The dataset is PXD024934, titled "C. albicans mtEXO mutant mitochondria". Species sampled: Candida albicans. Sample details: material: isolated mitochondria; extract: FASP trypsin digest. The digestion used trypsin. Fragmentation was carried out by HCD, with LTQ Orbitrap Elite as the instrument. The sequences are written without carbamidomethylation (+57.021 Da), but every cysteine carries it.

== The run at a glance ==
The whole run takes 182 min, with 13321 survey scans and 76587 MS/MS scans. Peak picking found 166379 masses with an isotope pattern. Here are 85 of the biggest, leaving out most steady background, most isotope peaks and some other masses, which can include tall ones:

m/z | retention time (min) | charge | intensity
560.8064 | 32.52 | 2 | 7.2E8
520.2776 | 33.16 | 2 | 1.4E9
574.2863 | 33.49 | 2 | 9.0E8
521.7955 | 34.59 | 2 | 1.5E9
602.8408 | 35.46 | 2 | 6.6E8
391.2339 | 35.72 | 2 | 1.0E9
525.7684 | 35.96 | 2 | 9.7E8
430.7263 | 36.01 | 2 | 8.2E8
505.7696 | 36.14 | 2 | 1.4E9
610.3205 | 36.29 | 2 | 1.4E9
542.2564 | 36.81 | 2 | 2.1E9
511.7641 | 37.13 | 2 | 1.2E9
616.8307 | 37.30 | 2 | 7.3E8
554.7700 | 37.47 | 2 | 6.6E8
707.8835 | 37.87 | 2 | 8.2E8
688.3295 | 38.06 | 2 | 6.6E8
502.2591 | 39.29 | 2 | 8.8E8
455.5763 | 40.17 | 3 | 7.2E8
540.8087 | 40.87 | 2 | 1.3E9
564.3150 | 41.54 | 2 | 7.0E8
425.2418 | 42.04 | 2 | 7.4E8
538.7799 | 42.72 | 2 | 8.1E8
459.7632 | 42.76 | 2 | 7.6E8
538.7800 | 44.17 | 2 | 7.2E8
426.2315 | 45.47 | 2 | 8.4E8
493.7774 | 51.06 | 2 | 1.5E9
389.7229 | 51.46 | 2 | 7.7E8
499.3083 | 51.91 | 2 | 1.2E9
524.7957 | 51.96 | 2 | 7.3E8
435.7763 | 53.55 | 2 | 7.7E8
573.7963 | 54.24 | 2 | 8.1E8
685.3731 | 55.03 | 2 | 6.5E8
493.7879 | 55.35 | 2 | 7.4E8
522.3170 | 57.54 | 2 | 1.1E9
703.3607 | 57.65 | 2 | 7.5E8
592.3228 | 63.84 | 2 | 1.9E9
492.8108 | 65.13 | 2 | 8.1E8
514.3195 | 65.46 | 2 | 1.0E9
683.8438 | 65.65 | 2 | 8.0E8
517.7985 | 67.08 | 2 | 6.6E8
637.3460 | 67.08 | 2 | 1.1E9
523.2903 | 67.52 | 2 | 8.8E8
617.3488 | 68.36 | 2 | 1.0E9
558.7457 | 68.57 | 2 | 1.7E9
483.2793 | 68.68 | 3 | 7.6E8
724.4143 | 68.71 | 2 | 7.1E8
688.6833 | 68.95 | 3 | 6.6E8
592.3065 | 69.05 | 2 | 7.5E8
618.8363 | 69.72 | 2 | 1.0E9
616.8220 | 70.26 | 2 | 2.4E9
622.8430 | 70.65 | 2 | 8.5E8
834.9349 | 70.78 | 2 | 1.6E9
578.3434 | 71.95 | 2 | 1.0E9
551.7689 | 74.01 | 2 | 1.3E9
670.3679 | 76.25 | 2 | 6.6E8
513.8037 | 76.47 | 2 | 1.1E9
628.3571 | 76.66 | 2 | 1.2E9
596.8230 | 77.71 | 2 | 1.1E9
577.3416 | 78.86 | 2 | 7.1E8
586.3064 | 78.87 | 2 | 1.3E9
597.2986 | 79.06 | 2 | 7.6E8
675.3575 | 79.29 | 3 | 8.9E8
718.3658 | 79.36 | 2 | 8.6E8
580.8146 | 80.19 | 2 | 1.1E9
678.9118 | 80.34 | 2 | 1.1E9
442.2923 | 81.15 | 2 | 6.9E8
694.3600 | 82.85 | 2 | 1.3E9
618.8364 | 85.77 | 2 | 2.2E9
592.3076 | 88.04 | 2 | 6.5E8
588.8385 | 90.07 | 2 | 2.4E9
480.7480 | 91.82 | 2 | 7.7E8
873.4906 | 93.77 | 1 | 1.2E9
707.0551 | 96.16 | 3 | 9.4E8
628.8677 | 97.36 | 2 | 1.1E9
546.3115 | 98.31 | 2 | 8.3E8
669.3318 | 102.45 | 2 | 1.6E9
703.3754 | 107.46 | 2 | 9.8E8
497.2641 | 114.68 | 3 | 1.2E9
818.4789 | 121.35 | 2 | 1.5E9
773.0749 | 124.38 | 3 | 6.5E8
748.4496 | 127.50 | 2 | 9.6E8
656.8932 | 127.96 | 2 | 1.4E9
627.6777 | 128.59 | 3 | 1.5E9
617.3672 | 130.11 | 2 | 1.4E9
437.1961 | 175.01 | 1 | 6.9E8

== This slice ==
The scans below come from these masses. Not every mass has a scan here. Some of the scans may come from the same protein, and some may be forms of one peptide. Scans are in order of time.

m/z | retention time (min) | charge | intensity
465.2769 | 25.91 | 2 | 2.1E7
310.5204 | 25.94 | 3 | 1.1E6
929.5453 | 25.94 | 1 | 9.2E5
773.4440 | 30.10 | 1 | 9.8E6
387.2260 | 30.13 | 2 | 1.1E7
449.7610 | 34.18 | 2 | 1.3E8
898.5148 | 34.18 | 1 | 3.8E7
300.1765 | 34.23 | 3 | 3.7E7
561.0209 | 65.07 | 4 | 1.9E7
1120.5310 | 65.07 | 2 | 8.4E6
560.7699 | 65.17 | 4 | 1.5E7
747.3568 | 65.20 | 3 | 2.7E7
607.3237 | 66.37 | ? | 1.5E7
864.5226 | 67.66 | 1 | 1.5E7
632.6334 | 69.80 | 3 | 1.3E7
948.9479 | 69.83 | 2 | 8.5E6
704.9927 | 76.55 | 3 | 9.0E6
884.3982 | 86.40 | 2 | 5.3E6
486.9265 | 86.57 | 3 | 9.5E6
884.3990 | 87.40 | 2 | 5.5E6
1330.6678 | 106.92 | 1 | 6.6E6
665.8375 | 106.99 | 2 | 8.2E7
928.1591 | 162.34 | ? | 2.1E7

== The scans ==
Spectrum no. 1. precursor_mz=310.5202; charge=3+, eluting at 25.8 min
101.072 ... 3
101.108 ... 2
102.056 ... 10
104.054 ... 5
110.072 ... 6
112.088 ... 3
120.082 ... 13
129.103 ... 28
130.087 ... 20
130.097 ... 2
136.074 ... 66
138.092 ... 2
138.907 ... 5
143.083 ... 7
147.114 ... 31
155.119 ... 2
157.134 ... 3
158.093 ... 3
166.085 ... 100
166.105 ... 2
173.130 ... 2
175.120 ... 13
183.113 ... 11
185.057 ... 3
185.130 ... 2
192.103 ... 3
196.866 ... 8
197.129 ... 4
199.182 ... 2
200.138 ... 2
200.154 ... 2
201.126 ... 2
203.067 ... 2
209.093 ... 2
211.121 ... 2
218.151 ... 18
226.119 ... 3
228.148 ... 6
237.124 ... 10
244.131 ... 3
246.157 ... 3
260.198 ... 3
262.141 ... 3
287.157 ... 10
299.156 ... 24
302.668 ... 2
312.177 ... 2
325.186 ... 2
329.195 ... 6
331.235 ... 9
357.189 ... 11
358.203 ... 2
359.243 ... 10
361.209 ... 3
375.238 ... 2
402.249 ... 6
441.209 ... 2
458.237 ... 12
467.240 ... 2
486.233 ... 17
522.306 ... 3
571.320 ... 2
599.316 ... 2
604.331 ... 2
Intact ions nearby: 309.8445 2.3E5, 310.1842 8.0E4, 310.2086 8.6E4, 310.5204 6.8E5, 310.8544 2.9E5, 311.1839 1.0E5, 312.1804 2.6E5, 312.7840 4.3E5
Fragment matches: 147.114 = y1+, 218.151 = y2+, 331.235 = y3+, 228.148 = b2+, 357.189 = b3+, 486.233 = b4+, 599.316 = b5+, 129.103 = y1-H2O+, 130.087 = y1-NH3+, 200.138 = y2-H2O+, 201.126 = y2-NH3+, 211.121 = b2-NH3+, 200.154 = a2+, 329.195 = a3+, 458.237 = a4+, 571.320 = a5+, 101.108 = K immonium, 102.056 = E immonium, 112.088 = R-NH3 immonium
Proposed sequence: RAEEIIAK
Confidence in the match: confident

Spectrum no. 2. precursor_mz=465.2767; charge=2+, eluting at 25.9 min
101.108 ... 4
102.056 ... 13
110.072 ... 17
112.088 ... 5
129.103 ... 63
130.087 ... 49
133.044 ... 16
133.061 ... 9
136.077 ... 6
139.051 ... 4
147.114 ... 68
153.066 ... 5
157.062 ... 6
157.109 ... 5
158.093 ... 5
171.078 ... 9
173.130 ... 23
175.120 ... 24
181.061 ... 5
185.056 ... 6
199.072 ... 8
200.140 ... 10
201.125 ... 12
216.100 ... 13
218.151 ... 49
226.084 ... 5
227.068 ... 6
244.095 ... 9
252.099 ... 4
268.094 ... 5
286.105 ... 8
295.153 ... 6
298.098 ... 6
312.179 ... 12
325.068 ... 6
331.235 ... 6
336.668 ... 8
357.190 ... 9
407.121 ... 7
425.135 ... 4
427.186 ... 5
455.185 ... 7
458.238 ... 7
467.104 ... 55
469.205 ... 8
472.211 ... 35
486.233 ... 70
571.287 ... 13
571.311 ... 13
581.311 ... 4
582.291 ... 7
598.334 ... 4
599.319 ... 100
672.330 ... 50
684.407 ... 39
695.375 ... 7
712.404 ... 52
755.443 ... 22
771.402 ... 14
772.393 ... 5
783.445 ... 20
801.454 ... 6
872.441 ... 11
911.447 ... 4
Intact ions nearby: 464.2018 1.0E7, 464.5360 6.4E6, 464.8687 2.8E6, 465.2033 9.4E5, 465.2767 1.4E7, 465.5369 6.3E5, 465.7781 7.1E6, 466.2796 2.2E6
Same neutral mass as scan 1, at another charge and at about the same time. Recurring here: scan 1's b3+, b4+, b5+, y1+, y2+ and y3+.
Fragment matches: 147.114 = y1+, 218.151 = y2+, 331.235 = y3+, 357.190 = b3+, 486.233 = b4+, 599.319 = b5+, 712.404 = b6+, 783.445 = b7+, 129.103 = y1-H2O+, 130.087 = y1-NH3+, 200.140 = y2-H2O+, 201.125 = y2-NH3+, 469.205 = b4-NH3+, 581.311 = b5-H2O+, 582.291 = b5-NH3+, 695.375 = b6-NH3+, 458.238 = a4+, 684.407 = a6+, 755.443 = a7+, 101.108 = K immonium, 102.056 = E immonium, 112.088 = R-NH3 immonium
Proposed sequence: RAEEIIAK
Confidence in the match: confident
Probable second peptide in the scan: NEDCTVTVCHR (3+), giving 175.120 = y1+, 244.095 = b2+, 312.179 = y2+, 472.211 = y3+, 672.330 = y5+, 771.402 = y6+, 872.441 = y7+

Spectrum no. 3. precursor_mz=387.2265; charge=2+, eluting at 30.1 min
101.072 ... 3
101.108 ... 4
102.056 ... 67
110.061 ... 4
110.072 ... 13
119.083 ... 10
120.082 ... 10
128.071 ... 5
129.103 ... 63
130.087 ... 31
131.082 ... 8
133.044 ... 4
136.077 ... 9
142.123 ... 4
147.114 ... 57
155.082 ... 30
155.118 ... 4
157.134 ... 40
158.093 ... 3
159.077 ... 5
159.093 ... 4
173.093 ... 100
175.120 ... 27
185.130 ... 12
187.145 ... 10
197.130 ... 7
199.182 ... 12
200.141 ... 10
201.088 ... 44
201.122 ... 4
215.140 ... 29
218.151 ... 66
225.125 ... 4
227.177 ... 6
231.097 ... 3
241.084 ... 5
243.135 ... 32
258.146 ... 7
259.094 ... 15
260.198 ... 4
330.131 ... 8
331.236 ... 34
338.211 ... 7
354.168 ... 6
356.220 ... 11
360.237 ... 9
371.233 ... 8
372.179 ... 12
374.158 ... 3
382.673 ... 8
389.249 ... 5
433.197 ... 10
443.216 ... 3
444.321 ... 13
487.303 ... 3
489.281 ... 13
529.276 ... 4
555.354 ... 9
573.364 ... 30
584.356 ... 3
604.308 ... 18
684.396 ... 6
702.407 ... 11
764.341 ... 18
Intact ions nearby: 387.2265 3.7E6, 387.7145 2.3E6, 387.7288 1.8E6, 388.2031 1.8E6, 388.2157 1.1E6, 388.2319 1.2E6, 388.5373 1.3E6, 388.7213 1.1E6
Compared with scan 1, the neutral mass is about 156.10 Da lighter. The peaks in common include that scan's y1+, y2+ and y3+. Moved by the same mass: that scan's b3+ to 201.088 (b2+ here), b4+ to 330.131 (b3+ here), b5+ to 443.216 (b4+ here).
Fragment matches: 147.114 = y1+, 218.151 = y2+, 331.236 = y3+, 444.321 = y4+, 573.364 = y5+, 702.407 = y6+, 201.088 = b2+, 330.131 = b3+, 443.216 = b4+, 129.103 = y1-H2O+, 130.087 = y1-NH3+, 200.141 = y2-H2O+, 201.122 = y2-NH3+, 555.354 = y5-H2O+, 684.396 = y6-H2O+, 173.093 = a2+, 157.134 = int(IA-CO), 185.130 = int(IA), 199.182 = int(II-CO), 215.140 = int(EI-CO), 225.125 = int(EI-H2O), 227.177 = int(II), 231.097 = int(EE-CO), 241.084 = int(EE-H2O), 243.135 = int(EI), 259.094 = int(EE), 338.211 = int(EII-H2O), 354.168 = int(EEI-H2O), 356.220 = int(EII), 372.179 = int(EEI), 101.108 = K immonium, 102.056 = E immonium
Proposed sequence: AEEIIAK
Confidence in the match: confident

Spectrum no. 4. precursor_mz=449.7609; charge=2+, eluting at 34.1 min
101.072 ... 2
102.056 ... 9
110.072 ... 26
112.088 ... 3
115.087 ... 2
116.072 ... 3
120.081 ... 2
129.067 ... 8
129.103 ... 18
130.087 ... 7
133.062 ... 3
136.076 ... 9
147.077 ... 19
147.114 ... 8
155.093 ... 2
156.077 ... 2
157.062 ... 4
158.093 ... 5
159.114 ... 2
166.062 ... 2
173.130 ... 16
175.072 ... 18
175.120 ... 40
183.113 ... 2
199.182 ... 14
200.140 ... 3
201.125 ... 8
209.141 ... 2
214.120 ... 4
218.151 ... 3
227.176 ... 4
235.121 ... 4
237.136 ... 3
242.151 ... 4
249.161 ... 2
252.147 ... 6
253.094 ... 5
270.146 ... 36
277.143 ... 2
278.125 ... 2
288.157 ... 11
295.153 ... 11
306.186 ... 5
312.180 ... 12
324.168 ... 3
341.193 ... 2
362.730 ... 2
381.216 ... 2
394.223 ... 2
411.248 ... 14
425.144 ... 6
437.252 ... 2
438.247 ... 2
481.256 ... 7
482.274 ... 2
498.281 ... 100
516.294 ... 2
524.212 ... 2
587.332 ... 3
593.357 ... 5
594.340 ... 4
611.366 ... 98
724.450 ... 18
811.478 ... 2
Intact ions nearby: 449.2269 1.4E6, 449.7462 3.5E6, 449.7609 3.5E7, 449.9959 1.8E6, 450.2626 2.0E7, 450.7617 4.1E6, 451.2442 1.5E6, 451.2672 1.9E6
Fragment matches: 175.120 = y1+, 312.180 = y2+, 411.248 = y3+, 498.281 = y4+, 611.366 = y5+, 306.186 = y5++, 724.450 = y6+, 362.730 = y6++, 811.478 = y7+, 175.072 = b2+, 288.157 = b3+, 158.093 = y1-NH3+, 295.153 = y2-NH3+, 394.223 = y3-NH3+, 481.256 = y4-NH3+, 593.357 = y5-H2O+, 594.340 = y5-NH3+, 157.062 = b2-H2O+, 270.146 = b3-H2O+, 147.077 = a2+, 173.130 = int(SI-CO), 183.113 = int(SI-H2O), 199.182 = int(II-CO), 201.125 = int(SI), 209.141 = int(VH-CO), 227.176 = int(II), 237.136 = int(VH), 324.168 = int(SVH), 437.252 = int(ISVH), 110.072 = H immonium, 112.088 = R-NH3 immonium
Proposed sequence: SSIISVHR
Confidence in the match: confident

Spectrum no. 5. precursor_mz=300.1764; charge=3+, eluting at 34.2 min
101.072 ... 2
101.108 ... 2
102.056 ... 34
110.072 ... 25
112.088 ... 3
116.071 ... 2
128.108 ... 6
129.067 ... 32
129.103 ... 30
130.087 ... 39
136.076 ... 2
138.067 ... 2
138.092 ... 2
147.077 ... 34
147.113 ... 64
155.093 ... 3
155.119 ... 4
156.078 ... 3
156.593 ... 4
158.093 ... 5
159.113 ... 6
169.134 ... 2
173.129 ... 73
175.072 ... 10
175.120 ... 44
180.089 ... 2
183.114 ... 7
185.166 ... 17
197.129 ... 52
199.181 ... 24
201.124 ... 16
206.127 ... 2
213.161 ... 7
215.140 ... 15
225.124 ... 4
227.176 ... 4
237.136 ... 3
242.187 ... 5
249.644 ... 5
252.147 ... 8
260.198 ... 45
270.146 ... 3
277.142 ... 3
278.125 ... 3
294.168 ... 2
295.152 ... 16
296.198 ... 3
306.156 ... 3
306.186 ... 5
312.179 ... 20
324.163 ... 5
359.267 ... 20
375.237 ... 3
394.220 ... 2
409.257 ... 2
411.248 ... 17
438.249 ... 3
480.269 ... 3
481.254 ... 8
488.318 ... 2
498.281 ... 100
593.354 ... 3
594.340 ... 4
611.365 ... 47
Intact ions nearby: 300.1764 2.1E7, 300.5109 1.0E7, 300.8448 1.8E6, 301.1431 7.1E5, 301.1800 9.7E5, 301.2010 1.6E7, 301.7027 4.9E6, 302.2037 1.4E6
The same neutral mass as scan 4, in a different charge state and at about the same time. The peaks in common include that scan's b2+, y1+, y2+, y3+, y4+, y5+ and y5++.
Fragment matches: 175.120 = y1+, 312.179 = y2+, 156.593 = y2++, 411.248 = y3+, 206.127 = y3++, 498.281 = y4+, 249.644 = y4++, 611.365 = y5+, 306.186 = y5++, 175.072 = b2+, 158.093 = y1-NH3+, 294.168 = y2-H2O+, 295.152 = y2-NH3+, 394.220 = y3-NH3+, 480.269 = y4-H2O+, 481.254 = y4-NH3+, 593.354 = y5-H2O+, 594.340 = y5-NH3+, 270.146 = b3-H2O+, 147.077 = a2+, 110.072 = H immonium, 112.088 = R-NH3 immonium
Proposed sequence: SSIISVHR
Confidence in the match: confident

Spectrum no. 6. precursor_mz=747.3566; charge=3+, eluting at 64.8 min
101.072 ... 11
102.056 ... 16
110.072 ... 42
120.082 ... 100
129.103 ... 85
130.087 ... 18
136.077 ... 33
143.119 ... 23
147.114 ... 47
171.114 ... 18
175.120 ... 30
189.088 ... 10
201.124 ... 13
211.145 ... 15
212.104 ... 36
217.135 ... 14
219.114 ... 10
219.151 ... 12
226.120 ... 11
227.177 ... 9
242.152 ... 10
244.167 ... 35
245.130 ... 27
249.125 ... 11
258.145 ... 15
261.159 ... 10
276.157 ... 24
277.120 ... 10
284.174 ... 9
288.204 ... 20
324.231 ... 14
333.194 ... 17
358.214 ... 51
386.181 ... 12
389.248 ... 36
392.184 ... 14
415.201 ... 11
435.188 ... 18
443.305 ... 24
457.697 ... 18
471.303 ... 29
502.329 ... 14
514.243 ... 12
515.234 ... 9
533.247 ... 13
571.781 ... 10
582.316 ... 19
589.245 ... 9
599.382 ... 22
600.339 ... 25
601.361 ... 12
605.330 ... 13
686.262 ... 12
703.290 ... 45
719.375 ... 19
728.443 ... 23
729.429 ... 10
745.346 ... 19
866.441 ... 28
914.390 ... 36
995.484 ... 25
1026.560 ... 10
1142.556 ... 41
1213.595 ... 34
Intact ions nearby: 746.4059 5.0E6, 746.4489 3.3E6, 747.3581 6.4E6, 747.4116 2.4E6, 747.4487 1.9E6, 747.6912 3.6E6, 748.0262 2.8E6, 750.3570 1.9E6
Fragment matches: 147.114 = y1+, 389.248 = y3+, 605.330 = y5+, 719.375 = y6+, 866.441 = y7+, 995.484 = y8+, 1142.556 = y9+, 571.781 = y9++, 1213.595 = y10+, 589.245 = b5+, 703.290 = b6+, 914.390 = b8+, 457.697 = b8++, 514.243 = b9++, 129.103 = y1-H2O+, 130.087 = y1-NH3+, 686.262 = b6-NH3+, 189.088 = a2+, 102.056 = E immonium, 120.082 = F immonium
Proposed sequence: DTKEDNPNIAFEFNSENKK
Confidence in the match: confident

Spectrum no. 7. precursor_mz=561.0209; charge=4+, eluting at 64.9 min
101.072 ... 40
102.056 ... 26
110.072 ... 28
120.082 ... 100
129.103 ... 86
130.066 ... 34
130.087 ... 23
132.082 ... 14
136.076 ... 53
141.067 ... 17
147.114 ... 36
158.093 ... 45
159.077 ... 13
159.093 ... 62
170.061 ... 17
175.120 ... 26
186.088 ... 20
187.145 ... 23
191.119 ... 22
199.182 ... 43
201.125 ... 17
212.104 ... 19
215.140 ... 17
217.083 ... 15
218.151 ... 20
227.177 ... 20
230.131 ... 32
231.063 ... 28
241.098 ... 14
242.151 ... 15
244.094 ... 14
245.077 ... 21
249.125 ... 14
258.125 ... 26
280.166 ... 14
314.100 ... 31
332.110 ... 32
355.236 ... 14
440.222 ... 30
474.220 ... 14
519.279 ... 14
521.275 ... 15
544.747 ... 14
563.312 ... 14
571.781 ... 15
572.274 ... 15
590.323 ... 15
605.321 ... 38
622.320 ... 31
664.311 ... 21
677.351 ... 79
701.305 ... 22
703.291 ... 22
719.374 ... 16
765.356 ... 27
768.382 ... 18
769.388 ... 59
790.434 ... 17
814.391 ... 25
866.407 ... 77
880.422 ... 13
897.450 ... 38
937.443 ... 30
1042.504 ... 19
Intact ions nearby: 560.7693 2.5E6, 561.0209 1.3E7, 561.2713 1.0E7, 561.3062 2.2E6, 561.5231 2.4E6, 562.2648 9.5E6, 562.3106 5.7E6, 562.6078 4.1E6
Fragment matches: 147.114 = y1+, 605.321 = y5+, 719.374 = y6+, 571.781 = y9++, 769.388 = y13++, 217.083 = b2+, 474.220 = b4+, 703.291 = b6+, 129.103 = y1-H2O+, 130.087 = y1-NH3+, 102.056 = E immonium, 120.082 = F immonium
Proposed sequence: DTKEDNPNIAFEFNSENKK picked at isotope +1
Confidence in the match: probable

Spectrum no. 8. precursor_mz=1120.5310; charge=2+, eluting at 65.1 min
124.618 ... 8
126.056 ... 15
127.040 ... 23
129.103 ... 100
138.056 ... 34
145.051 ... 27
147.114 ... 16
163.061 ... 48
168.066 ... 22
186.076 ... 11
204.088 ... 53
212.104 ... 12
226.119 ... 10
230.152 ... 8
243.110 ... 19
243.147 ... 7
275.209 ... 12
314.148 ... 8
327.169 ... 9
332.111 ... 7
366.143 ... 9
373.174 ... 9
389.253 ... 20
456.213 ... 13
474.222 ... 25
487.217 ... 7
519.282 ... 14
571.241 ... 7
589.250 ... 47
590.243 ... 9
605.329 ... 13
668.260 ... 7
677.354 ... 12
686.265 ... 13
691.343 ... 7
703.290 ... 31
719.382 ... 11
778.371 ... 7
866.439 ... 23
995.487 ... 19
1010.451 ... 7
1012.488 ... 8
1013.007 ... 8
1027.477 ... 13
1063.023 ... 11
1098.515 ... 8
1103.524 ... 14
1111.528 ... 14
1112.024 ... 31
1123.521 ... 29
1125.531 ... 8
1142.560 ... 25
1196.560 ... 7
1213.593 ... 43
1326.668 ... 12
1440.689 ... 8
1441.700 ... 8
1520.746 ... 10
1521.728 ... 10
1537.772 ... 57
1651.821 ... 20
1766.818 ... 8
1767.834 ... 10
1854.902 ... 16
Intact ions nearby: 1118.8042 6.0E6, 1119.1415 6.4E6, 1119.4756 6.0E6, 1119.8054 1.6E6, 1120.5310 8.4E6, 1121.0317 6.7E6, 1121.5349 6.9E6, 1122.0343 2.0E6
Same neutral mass as scan 6, in a different charge state and at about the same time. The peaks in common include that scan's y1+, y3+, y5+, y6+, y7+, y8+, y9+ and y10+.
Fragment matches: 147.114 = y1+, 275.209 = y2+, 389.253 = y3+, 605.329 = y5+, 719.382 = y6+, 866.439 = y7+, 995.487 = y8+, 1142.560 = y9+, 1213.593 = y10+, 1326.668 = y11+, 1537.772 = y13+, 1651.821 = y14+, 1766.818 = y15+, 1012.488 = y17++, 1063.023 = y18++, 474.222 = b4+, 589.250 = b5+, 703.290 = b6+, 1027.477 = b9+, 1098.515 = b10+, 129.103 = y1-H2O+, 1125.531 = y9-NH3+, 1196.560 = y10-NH3+, 1520.746 = y13-NH3+, 327.169 = b3-H2O+, 456.213 = b4-H2O+, 571.241 = b5-H2O+, 686.265 = b6-NH3+, 1010.451 = b9-NH3+, 1111.528 = prec-H2O++, 1112.024 = prec-NH3++, 212.104 = int(NP), 230.152 = int(TK), 243.147 = int(NK), 373.174 = int(KED), 487.217 = int(KEDN), 1767.834 = y15+ M+1
Proposed sequence: DTKEDNPNIAFEFNSENKK
Confidence in the match: confident

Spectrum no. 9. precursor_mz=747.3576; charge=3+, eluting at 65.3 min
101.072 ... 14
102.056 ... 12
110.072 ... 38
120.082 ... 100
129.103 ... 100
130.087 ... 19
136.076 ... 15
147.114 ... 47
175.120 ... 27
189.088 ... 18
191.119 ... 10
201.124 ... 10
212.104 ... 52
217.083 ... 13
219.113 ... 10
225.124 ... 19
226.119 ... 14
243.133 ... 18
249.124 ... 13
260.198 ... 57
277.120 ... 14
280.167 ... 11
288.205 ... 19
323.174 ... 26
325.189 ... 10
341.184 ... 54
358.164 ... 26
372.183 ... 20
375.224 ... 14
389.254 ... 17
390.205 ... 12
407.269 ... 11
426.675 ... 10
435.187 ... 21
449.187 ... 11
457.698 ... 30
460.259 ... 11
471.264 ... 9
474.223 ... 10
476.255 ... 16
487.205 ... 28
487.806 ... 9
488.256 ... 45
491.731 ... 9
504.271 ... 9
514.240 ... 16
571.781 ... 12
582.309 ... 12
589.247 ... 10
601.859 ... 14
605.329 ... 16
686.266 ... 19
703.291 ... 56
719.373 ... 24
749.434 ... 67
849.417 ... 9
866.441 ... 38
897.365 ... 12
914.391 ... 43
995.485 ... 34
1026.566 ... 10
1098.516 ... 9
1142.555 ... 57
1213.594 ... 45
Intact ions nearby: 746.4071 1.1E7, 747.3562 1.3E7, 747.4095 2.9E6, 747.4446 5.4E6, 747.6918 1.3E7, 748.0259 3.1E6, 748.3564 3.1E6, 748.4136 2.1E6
The same precursor as scan 6. The peaks in common include scan 6's y3+, y5+, y6+, y7+, y8+, y9+, y9++ and y10+.
Fragment matches: 147.114 = y1+, 389.254 = y3+, 605.329 = y5+, 719.373 = y6+, 866.441 = y7+, 995.485 = y8+, 1142.555 = y9+, 571.781 = y9++, 1213.594 = y10+, 217.083 = b2+, 474.223 = b4+, 589.247 = b5+, 703.291 = b6+, 914.391 = b8+, 457.698 = b8++, 514.240 = b9++, 1098.516 = b10+, 129.103 = y1-H2O+, 130.087 = y1-NH3+, 849.417 = y7-NH3+, 686.266 = b6-NH3+, 897.365 = b8-NH3+, 449.187 = b8-NH3++, 189.088 = a2+, 191.119 = int(AF-CO), 212.104 = int(NP), 219.113 = int(AF), 249.124 = int(FE-CO), 277.120 = int(FE), 325.189 = int(PNI), 102.056 = E immonium, 120.082 = F immonium
Proposed sequence: DTKEDNPNIAFEFNSENKK
Confidence in the match: confident

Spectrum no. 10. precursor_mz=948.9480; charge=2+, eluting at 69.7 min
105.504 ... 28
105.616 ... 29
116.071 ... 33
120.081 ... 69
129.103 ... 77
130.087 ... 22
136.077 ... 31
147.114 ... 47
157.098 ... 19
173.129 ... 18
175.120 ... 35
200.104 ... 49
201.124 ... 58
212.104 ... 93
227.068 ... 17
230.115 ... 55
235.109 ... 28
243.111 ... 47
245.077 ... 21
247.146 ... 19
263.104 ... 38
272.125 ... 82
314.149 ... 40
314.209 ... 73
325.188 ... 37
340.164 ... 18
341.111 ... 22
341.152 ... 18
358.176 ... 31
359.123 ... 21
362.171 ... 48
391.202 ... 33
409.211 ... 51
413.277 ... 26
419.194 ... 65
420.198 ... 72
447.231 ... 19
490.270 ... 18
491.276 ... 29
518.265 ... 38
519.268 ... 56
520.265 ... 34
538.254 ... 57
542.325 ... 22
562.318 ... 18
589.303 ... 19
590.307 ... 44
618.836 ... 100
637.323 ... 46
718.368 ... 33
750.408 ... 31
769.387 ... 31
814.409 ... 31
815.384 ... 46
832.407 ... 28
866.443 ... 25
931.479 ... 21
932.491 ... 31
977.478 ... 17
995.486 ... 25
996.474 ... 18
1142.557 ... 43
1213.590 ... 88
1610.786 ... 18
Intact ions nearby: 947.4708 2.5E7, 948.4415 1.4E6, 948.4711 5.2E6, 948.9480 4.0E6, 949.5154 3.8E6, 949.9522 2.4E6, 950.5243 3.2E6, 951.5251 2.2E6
Fragment matches: 147.114 = y1+, 866.443 = y7+, 995.486 = y8+, 1142.557 = y9+, 1213.590 = y10+, 769.387 = y13++, 245.077 = b2+, 359.123 = b3+, 129.103 = y1-H2O+, 130.087 = y1-NH3+, 977.478 = y8-H2O+, 227.068 = b2-H2O+, 341.111 = b3-H2O+, 120.081 = F immonium
Proposed sequence: EDNPNIAFEFNSENKK picked at isotope +1
Confidence in the match: probable

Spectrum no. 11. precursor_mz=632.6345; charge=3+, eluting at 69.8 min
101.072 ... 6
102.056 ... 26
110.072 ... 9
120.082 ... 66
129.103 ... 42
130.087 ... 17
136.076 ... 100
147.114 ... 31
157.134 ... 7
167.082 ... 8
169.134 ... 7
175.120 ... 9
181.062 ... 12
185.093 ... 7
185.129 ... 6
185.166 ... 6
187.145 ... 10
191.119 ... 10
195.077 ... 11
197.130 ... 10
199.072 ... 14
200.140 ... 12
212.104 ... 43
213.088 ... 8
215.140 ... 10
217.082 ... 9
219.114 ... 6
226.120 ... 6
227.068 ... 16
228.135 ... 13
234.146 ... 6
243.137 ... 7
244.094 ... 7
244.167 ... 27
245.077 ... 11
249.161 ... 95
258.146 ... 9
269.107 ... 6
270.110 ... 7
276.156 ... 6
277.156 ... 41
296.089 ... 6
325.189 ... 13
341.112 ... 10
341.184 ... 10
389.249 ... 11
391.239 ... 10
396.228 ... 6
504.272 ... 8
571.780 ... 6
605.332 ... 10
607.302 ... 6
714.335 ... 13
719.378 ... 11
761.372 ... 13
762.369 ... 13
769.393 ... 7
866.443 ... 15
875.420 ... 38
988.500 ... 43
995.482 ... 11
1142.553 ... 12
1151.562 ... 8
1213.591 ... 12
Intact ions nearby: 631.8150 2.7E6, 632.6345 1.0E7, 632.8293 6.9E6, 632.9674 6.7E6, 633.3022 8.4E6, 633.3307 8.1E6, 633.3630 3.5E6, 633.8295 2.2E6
Relative to scan 8, the neutral mass is about 344.17 Da lighter. The peaks in common include that scan's y1+, y3+, y5+, y6+, y7+, y8+, y9+ and y10+. Shifted by that mass: scan 8's b5+ to 245.077 (b2+ here).
Fragment matches: 147.114 = y1+, 389.249 = y3+, 605.332 = y5+, 719.378 = y6+, 866.443 = y7+, 995.482 = y8+, 1142.553 = y9+, 571.780 = y9++, 1213.591 = y10+, 607.302 = y10++, 769.393 = y13++, 245.077 = b2+, 129.103 = y1-H2O+, 130.087 = y1-NH3+, 875.420 = y15-NH3++, 227.068 = b2-H2O+, 341.112 = b3-H2O+, 102.056 = a1+, 217.082 = a2+, 325.189 = int(PNI), 396.228 = int(PNIA), 120.082 = F immonium
Proposed sequence: EDNPNIAFEFNSENKK
Confidence in the match: confident
Probable second peptide in the scan: LYLNEQDLEK (2+), giving 276.156 = y2+, 277.156 = b2+, 504.272 = y4+, 761.372 = y6+, 988.500 = y8+, 1151.562 = y9+

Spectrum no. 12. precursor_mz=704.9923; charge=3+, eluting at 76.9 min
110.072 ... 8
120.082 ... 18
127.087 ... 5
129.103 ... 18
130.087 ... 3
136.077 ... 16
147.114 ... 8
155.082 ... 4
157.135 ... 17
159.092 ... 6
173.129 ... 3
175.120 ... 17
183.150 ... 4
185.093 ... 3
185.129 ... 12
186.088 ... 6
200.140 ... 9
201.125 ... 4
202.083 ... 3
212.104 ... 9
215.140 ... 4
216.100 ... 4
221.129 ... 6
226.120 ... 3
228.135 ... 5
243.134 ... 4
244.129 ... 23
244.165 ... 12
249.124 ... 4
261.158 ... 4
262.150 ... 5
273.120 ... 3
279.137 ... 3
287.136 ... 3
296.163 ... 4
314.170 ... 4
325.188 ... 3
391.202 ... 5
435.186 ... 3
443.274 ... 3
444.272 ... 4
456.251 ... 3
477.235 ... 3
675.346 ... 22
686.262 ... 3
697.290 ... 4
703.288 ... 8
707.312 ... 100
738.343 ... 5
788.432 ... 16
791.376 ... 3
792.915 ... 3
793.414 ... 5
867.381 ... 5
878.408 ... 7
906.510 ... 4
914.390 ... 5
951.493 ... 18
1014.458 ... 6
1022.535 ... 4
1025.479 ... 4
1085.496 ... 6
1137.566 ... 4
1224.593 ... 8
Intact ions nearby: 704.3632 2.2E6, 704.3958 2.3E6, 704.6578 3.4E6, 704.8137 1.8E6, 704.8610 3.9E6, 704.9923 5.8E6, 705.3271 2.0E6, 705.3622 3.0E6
Fragment matches: 147.114 = y1+, 261.158 = y2+, 477.235 = y4+, 738.343 = y6+, 867.381 = y7+, 1014.458 = y8+, 1085.496 = y9+, 703.288 = b6+, 914.390 = b8+, 129.103 = y1-H2O+, 130.087 = y1-NH3+, 244.129 = y2-NH3+, 287.136 = y5-H2O++, 686.262 = b6-NH3+, 120.082 = F immonium
Proposed sequence: DTKEDNPNIAFEFNSENK picked at isotope +1
Confidence in the match: confident

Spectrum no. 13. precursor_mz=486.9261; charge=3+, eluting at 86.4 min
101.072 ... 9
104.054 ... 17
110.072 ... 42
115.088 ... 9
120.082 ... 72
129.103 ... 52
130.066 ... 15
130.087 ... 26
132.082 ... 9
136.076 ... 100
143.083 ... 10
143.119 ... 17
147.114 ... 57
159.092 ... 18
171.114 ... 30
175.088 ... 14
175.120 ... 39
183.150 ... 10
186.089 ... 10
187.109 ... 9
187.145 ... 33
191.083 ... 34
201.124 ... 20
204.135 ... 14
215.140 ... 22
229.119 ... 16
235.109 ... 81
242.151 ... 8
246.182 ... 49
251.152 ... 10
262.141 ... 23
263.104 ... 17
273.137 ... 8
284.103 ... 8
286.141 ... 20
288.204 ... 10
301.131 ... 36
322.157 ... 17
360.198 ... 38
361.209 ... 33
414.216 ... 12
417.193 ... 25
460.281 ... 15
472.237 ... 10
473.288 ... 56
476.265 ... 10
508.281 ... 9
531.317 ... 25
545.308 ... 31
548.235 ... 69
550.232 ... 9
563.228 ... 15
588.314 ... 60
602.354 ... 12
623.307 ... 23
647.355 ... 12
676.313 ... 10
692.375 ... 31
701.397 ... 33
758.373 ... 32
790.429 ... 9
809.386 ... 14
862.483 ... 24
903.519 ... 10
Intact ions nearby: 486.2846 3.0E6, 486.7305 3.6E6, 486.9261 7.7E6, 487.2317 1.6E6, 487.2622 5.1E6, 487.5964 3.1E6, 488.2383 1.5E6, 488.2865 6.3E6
Fragment matches: 175.120 = y1+, 360.198 = y3+, 473.288 = y4+, 588.314 = y5+, 701.397 = y6+, 417.193 = b4+, 548.235 = b5+, 758.373 = b7+, 120.082 = b3-H2O++, 286.141 = int(DLG), 101.072 = Q immonium, 104.054 = M immonium
Proposed sequence: KGACMPLLDLGQR
Confidence in the match: confident
Probable second peptide in the scan: YWDFVDK (2+), giving 147.114 = y1+, 262.141 = y2+, 361.209 = y3+, 508.281 = y4+, 623.307 = y5+, 809.386 = y6+

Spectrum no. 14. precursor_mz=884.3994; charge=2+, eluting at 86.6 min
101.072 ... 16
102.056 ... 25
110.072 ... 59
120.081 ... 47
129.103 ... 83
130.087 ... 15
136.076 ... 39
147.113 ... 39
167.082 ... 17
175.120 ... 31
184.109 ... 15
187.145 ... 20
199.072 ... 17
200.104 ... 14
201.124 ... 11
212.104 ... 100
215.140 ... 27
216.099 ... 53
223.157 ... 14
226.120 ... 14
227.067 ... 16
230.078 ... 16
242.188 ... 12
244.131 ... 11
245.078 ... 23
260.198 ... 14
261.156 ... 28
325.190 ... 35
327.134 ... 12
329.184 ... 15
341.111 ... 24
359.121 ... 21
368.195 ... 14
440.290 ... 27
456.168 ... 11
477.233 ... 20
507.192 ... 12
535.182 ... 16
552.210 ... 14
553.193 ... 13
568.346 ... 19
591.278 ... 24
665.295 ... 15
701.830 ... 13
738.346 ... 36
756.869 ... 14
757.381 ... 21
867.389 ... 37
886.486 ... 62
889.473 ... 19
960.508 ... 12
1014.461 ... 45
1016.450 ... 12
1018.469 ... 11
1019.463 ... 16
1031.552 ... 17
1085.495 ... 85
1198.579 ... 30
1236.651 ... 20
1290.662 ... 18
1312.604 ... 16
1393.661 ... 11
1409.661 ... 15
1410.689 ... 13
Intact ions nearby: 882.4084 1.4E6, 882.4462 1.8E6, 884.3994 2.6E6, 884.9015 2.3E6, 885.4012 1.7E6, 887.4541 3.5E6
Against scan 11, this peptide measures about 128.10 Da lighter. Recurring here: scan 11's b2+ and y1+. Moved by the same mass: that scan's y3+ to 261.156 (y2+ here), y5+ to 477.233 (y4+ here), y6+ to 591.278 (y5+ here), y7+ to 738.346 (y6+ here), y8+ to 867.389 (y7+ here).
Fragment matches: 147.113 = y1+, 261.156 = y2+, 477.233 = y4+, 591.278 = y5+, 738.346 = y6+, 867.389 = y7+, 1014.461 = y8+, 1085.495 = y9+, 1198.579 = y10+, 245.078 = b2+, 359.121 = b3+, 129.103 = y1-H2O+, 130.087 = y1-NH3+, 244.131 = y2-NH3+, 227.067 = b2-H2O+, 341.111 = b3-H2O+, 552.210 = b5-H2O+, 553.193 = b5-NH3+, 665.295 = b6-H2O+, 102.056 = a1+, 325.190 = int(PNI), 327.134 = int(DNP), 120.081 = F immonium
Proposed sequence: EDNPNIAFEFNSENK
Confidence in the match: confident

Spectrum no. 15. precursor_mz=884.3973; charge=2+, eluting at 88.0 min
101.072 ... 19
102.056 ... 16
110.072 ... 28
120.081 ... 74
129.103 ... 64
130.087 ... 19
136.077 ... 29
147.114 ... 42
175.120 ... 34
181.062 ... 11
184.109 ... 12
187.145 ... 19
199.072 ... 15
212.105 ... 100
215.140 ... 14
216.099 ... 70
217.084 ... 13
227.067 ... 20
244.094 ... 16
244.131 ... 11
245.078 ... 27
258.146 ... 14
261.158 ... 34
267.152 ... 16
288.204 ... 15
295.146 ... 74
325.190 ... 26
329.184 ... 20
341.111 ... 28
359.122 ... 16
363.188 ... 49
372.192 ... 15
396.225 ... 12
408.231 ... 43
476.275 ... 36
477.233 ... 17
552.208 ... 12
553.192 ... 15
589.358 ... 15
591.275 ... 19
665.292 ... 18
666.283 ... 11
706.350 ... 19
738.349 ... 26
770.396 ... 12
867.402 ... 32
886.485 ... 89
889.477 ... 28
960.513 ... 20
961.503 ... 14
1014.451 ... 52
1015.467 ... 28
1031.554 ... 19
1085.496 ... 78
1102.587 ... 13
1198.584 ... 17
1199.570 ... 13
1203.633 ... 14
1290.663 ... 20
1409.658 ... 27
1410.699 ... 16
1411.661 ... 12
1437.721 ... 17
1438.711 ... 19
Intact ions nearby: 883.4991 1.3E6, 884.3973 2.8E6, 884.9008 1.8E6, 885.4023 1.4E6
The same precursor as scan 14. Recurring here: that scan's y2+, y4+, y5+, y6+, y7+, y8+, y9+ and y10+.
Fragment matches: 147.114 = y1+, 261.158 = y2+, 477.233 = y4+, 591.275 = y5+, 738.349 = y6+, 867.402 = y7+, 1014.451 = y8+, 1085.496 = y9+, 1198.584 = y10+, 1409.658 = y12+, 245.078 = b2+, 359.122 = b3+, 129.103 = y1-H2O+, 130.087 = y1-NH3+, 244.131 = y2-NH3+, 372.192 = y3-H2O+, 227.067 = b2-H2O+, 341.111 = b3-H2O+, 552.208 = b5-H2O+, 553.192 = b5-NH3+, 665.292 = b6-H2O+, 666.283 = b6-NH3+, 102.056 = a1+, 217.084 = a2+, 325.190 = int(PNI), 396.225 = int(PNIA), 120.081 = F immonium
Proposed sequence: EDNPNIAFEFNSENK
Confidence in the match: confident

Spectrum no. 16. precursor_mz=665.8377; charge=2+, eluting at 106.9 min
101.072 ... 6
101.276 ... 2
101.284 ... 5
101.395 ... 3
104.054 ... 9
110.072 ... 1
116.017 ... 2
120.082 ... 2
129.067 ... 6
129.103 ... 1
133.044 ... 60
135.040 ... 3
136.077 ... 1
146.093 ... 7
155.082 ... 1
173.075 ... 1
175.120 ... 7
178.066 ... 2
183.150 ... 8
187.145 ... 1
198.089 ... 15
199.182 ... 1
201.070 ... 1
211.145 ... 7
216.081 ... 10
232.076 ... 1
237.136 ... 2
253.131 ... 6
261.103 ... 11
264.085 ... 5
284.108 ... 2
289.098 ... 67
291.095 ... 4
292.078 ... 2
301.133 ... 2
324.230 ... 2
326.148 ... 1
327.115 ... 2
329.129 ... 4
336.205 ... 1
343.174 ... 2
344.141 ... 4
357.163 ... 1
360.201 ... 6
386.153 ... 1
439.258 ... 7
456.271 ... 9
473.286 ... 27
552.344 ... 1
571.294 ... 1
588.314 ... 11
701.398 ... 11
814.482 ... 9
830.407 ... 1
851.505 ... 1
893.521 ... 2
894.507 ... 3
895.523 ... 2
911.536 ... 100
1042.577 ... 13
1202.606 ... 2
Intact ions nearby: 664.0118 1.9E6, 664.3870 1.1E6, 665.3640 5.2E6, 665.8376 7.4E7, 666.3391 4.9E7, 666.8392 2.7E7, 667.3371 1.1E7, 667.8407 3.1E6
Against scan 13, this peptide measures about 128.10 Da lighter. The peaks in common include scan 13's y1+, y3+, y4+, y5+ and y6+. Shifted by that mass: that scan's b4+ to 289.098 (b3+ here).
Fragment matches: 175.120 = y1+, 360.201 = y3+, 473.286 = y4+, 588.314 = y5+, 701.398 = y6+, 814.482 = y7+, 911.536 = y8+, 456.271 = y8++, 1042.577 = y9+, 1202.606 = y10+, 129.067 = b2+, 289.098 = b3+, 343.174 = y3-NH3+, 893.521 = y8-H2O+, 894.507 = y8-NH3+, 101.072 = a2+, 261.103 = a3+, 183.150 = int(PL-CO), 211.145 = int(PL), 232.076 = int(AC), 264.085 = int(CM-CO), 292.078 = int(CM), 324.230 = int(PLL), 439.258 = int(PLLD), 552.344 = int(PLLDL), 104.054 = M immonium, 133.044 = C(cam) immonium
Proposed sequence: GACMPLLDLGQR
Confidence in the match: confident

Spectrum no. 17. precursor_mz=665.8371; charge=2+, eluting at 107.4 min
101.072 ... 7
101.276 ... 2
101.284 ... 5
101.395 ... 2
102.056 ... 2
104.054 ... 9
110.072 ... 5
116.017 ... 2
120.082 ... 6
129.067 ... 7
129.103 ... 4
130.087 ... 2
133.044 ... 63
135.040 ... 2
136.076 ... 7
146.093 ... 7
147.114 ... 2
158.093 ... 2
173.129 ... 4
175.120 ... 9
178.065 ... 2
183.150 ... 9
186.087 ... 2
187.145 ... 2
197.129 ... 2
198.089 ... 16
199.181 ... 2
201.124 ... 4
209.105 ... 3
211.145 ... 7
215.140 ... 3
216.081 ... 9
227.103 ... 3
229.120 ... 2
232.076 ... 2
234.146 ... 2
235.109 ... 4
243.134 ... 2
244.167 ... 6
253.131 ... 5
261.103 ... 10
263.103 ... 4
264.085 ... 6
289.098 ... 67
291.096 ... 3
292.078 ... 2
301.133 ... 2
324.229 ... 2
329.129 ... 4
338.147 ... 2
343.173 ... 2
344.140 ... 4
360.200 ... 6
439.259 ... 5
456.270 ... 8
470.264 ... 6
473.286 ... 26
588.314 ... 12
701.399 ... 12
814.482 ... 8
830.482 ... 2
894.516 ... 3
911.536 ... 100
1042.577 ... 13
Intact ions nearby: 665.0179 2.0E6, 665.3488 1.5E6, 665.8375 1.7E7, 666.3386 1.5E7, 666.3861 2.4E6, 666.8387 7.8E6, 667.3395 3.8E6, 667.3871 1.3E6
Same precursor as scan 16. Shared peaks include scan 16's y3+, y4+, y5+, y6+, y7+, y8+, y8++ and y9+.
Fragment matches: 175.120 = y1+, 360.200 = y3+, 473.286 = y4+, 588.314 = y5+, 701.399 = y6+, 814.482 = y7+, 911.536 = y8+, 456.270 = y8++, 1042.577 = y9+, 129.067 = b2+, 289.098 = b3+, 158.093 = y1-NH3+, 343.173 = y3-NH3+, 894.516 = y8-NH3+, 101.072 = a2+, 261.103 = a3+, 183.150 = int(PL-CO), 186.087 = int(GQ), 201.124 = int(LD-CO), 211.145 = int(PL), 229.120 = int(LD), 232.076 = int(AC), 264.085 = int(CM-CO), 292.078 = int(CM), 324.229 = int(PLL), 439.259 = int(PLLD), 104.054 = M immonium, 133.044 = C(cam) immonium
Proposed sequence: GACMPLLDLGQR
Confidence in the match: confident

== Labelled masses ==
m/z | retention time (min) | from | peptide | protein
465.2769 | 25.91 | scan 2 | RAEEIIAK | Uncharacterized protein (A0A1D8PG37)
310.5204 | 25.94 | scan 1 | RAEEIIAK | Uncharacterized protein (A0A1D8PG37)
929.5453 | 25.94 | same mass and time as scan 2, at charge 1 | RAEEIIAK | Uncharacterized protein (A0A1D8PG37)
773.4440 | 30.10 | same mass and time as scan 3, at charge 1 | AEEIIAK | Uncharacterized protein (A0A1D8PG37)
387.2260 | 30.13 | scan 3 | AEEIIAK | Uncharacterized protein (A0A1D8PG37)
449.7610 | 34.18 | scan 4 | SSIISVHR | Uncharacterized protein (A0A1D8PG37)
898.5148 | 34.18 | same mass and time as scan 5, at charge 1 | SSIISVHR | Uncharacterized protein (A0A1D8PG37)
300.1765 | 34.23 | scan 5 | SSIISVHR | Uncharacterized protein (A0A1D8PG37)
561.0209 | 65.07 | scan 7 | DTKEDNPNIAFEFNSENKK picked at isotope +1 | Uncharacterized protein (A0A1D8PG37)
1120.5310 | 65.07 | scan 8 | DTKEDNPNIAFEFNSENKK | Uncharacterized protein (A0A1D8PG37)
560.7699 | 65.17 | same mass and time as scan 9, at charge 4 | DTKEDNPNIAFEFNSENKK | Uncharacterized protein (A0A1D8PG37)
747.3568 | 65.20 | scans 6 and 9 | DTKEDNPNIAFEFNSENKK | Uncharacterized protein (A0A1D8PG37)
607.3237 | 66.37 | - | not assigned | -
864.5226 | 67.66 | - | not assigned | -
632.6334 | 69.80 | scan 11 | EDNPNIAFEFNSENKK | Uncharacterized protein (A0A1D8PG37)
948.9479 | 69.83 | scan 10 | EDNPNIAFEFNSENKK picked at isotope +1 | Uncharacterized protein (A0A1D8PG37)
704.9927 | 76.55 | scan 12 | DTKEDNPNIAFEFNSENK picked at isotope +1 | Uncharacterized protein (A0A1D8PG37)
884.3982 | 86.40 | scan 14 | EDNPNIAFEFNSENK | Uncharacterized protein (A0A1D8PG37)
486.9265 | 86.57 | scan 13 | KGACMPLLDLGQR | Uncharacterized protein (A0A1D8PG37)
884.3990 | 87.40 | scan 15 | EDNPNIAFEFNSENK | Uncharacterized protein (A0A1D8PG37)
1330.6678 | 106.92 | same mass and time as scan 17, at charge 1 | GACMPLLDLGQR | Uncharacterized protein (A0A1D8PG37)
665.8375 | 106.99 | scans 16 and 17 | GACMPLLDLGQR | Uncharacterized protein (A0A1D8PG37)
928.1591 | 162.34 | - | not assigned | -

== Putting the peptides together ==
- Scans 1, 2, 3, 4, 5, 6, 7, 8, 9, 10, 11, 12, 13, 14, 15, 16 and 17: 9 peptides of Uncharacterized protein (CAALFM_C200400CA, A0A1D8PG37). These scans cover residues 26-60 and 67-79 of its 243 residues.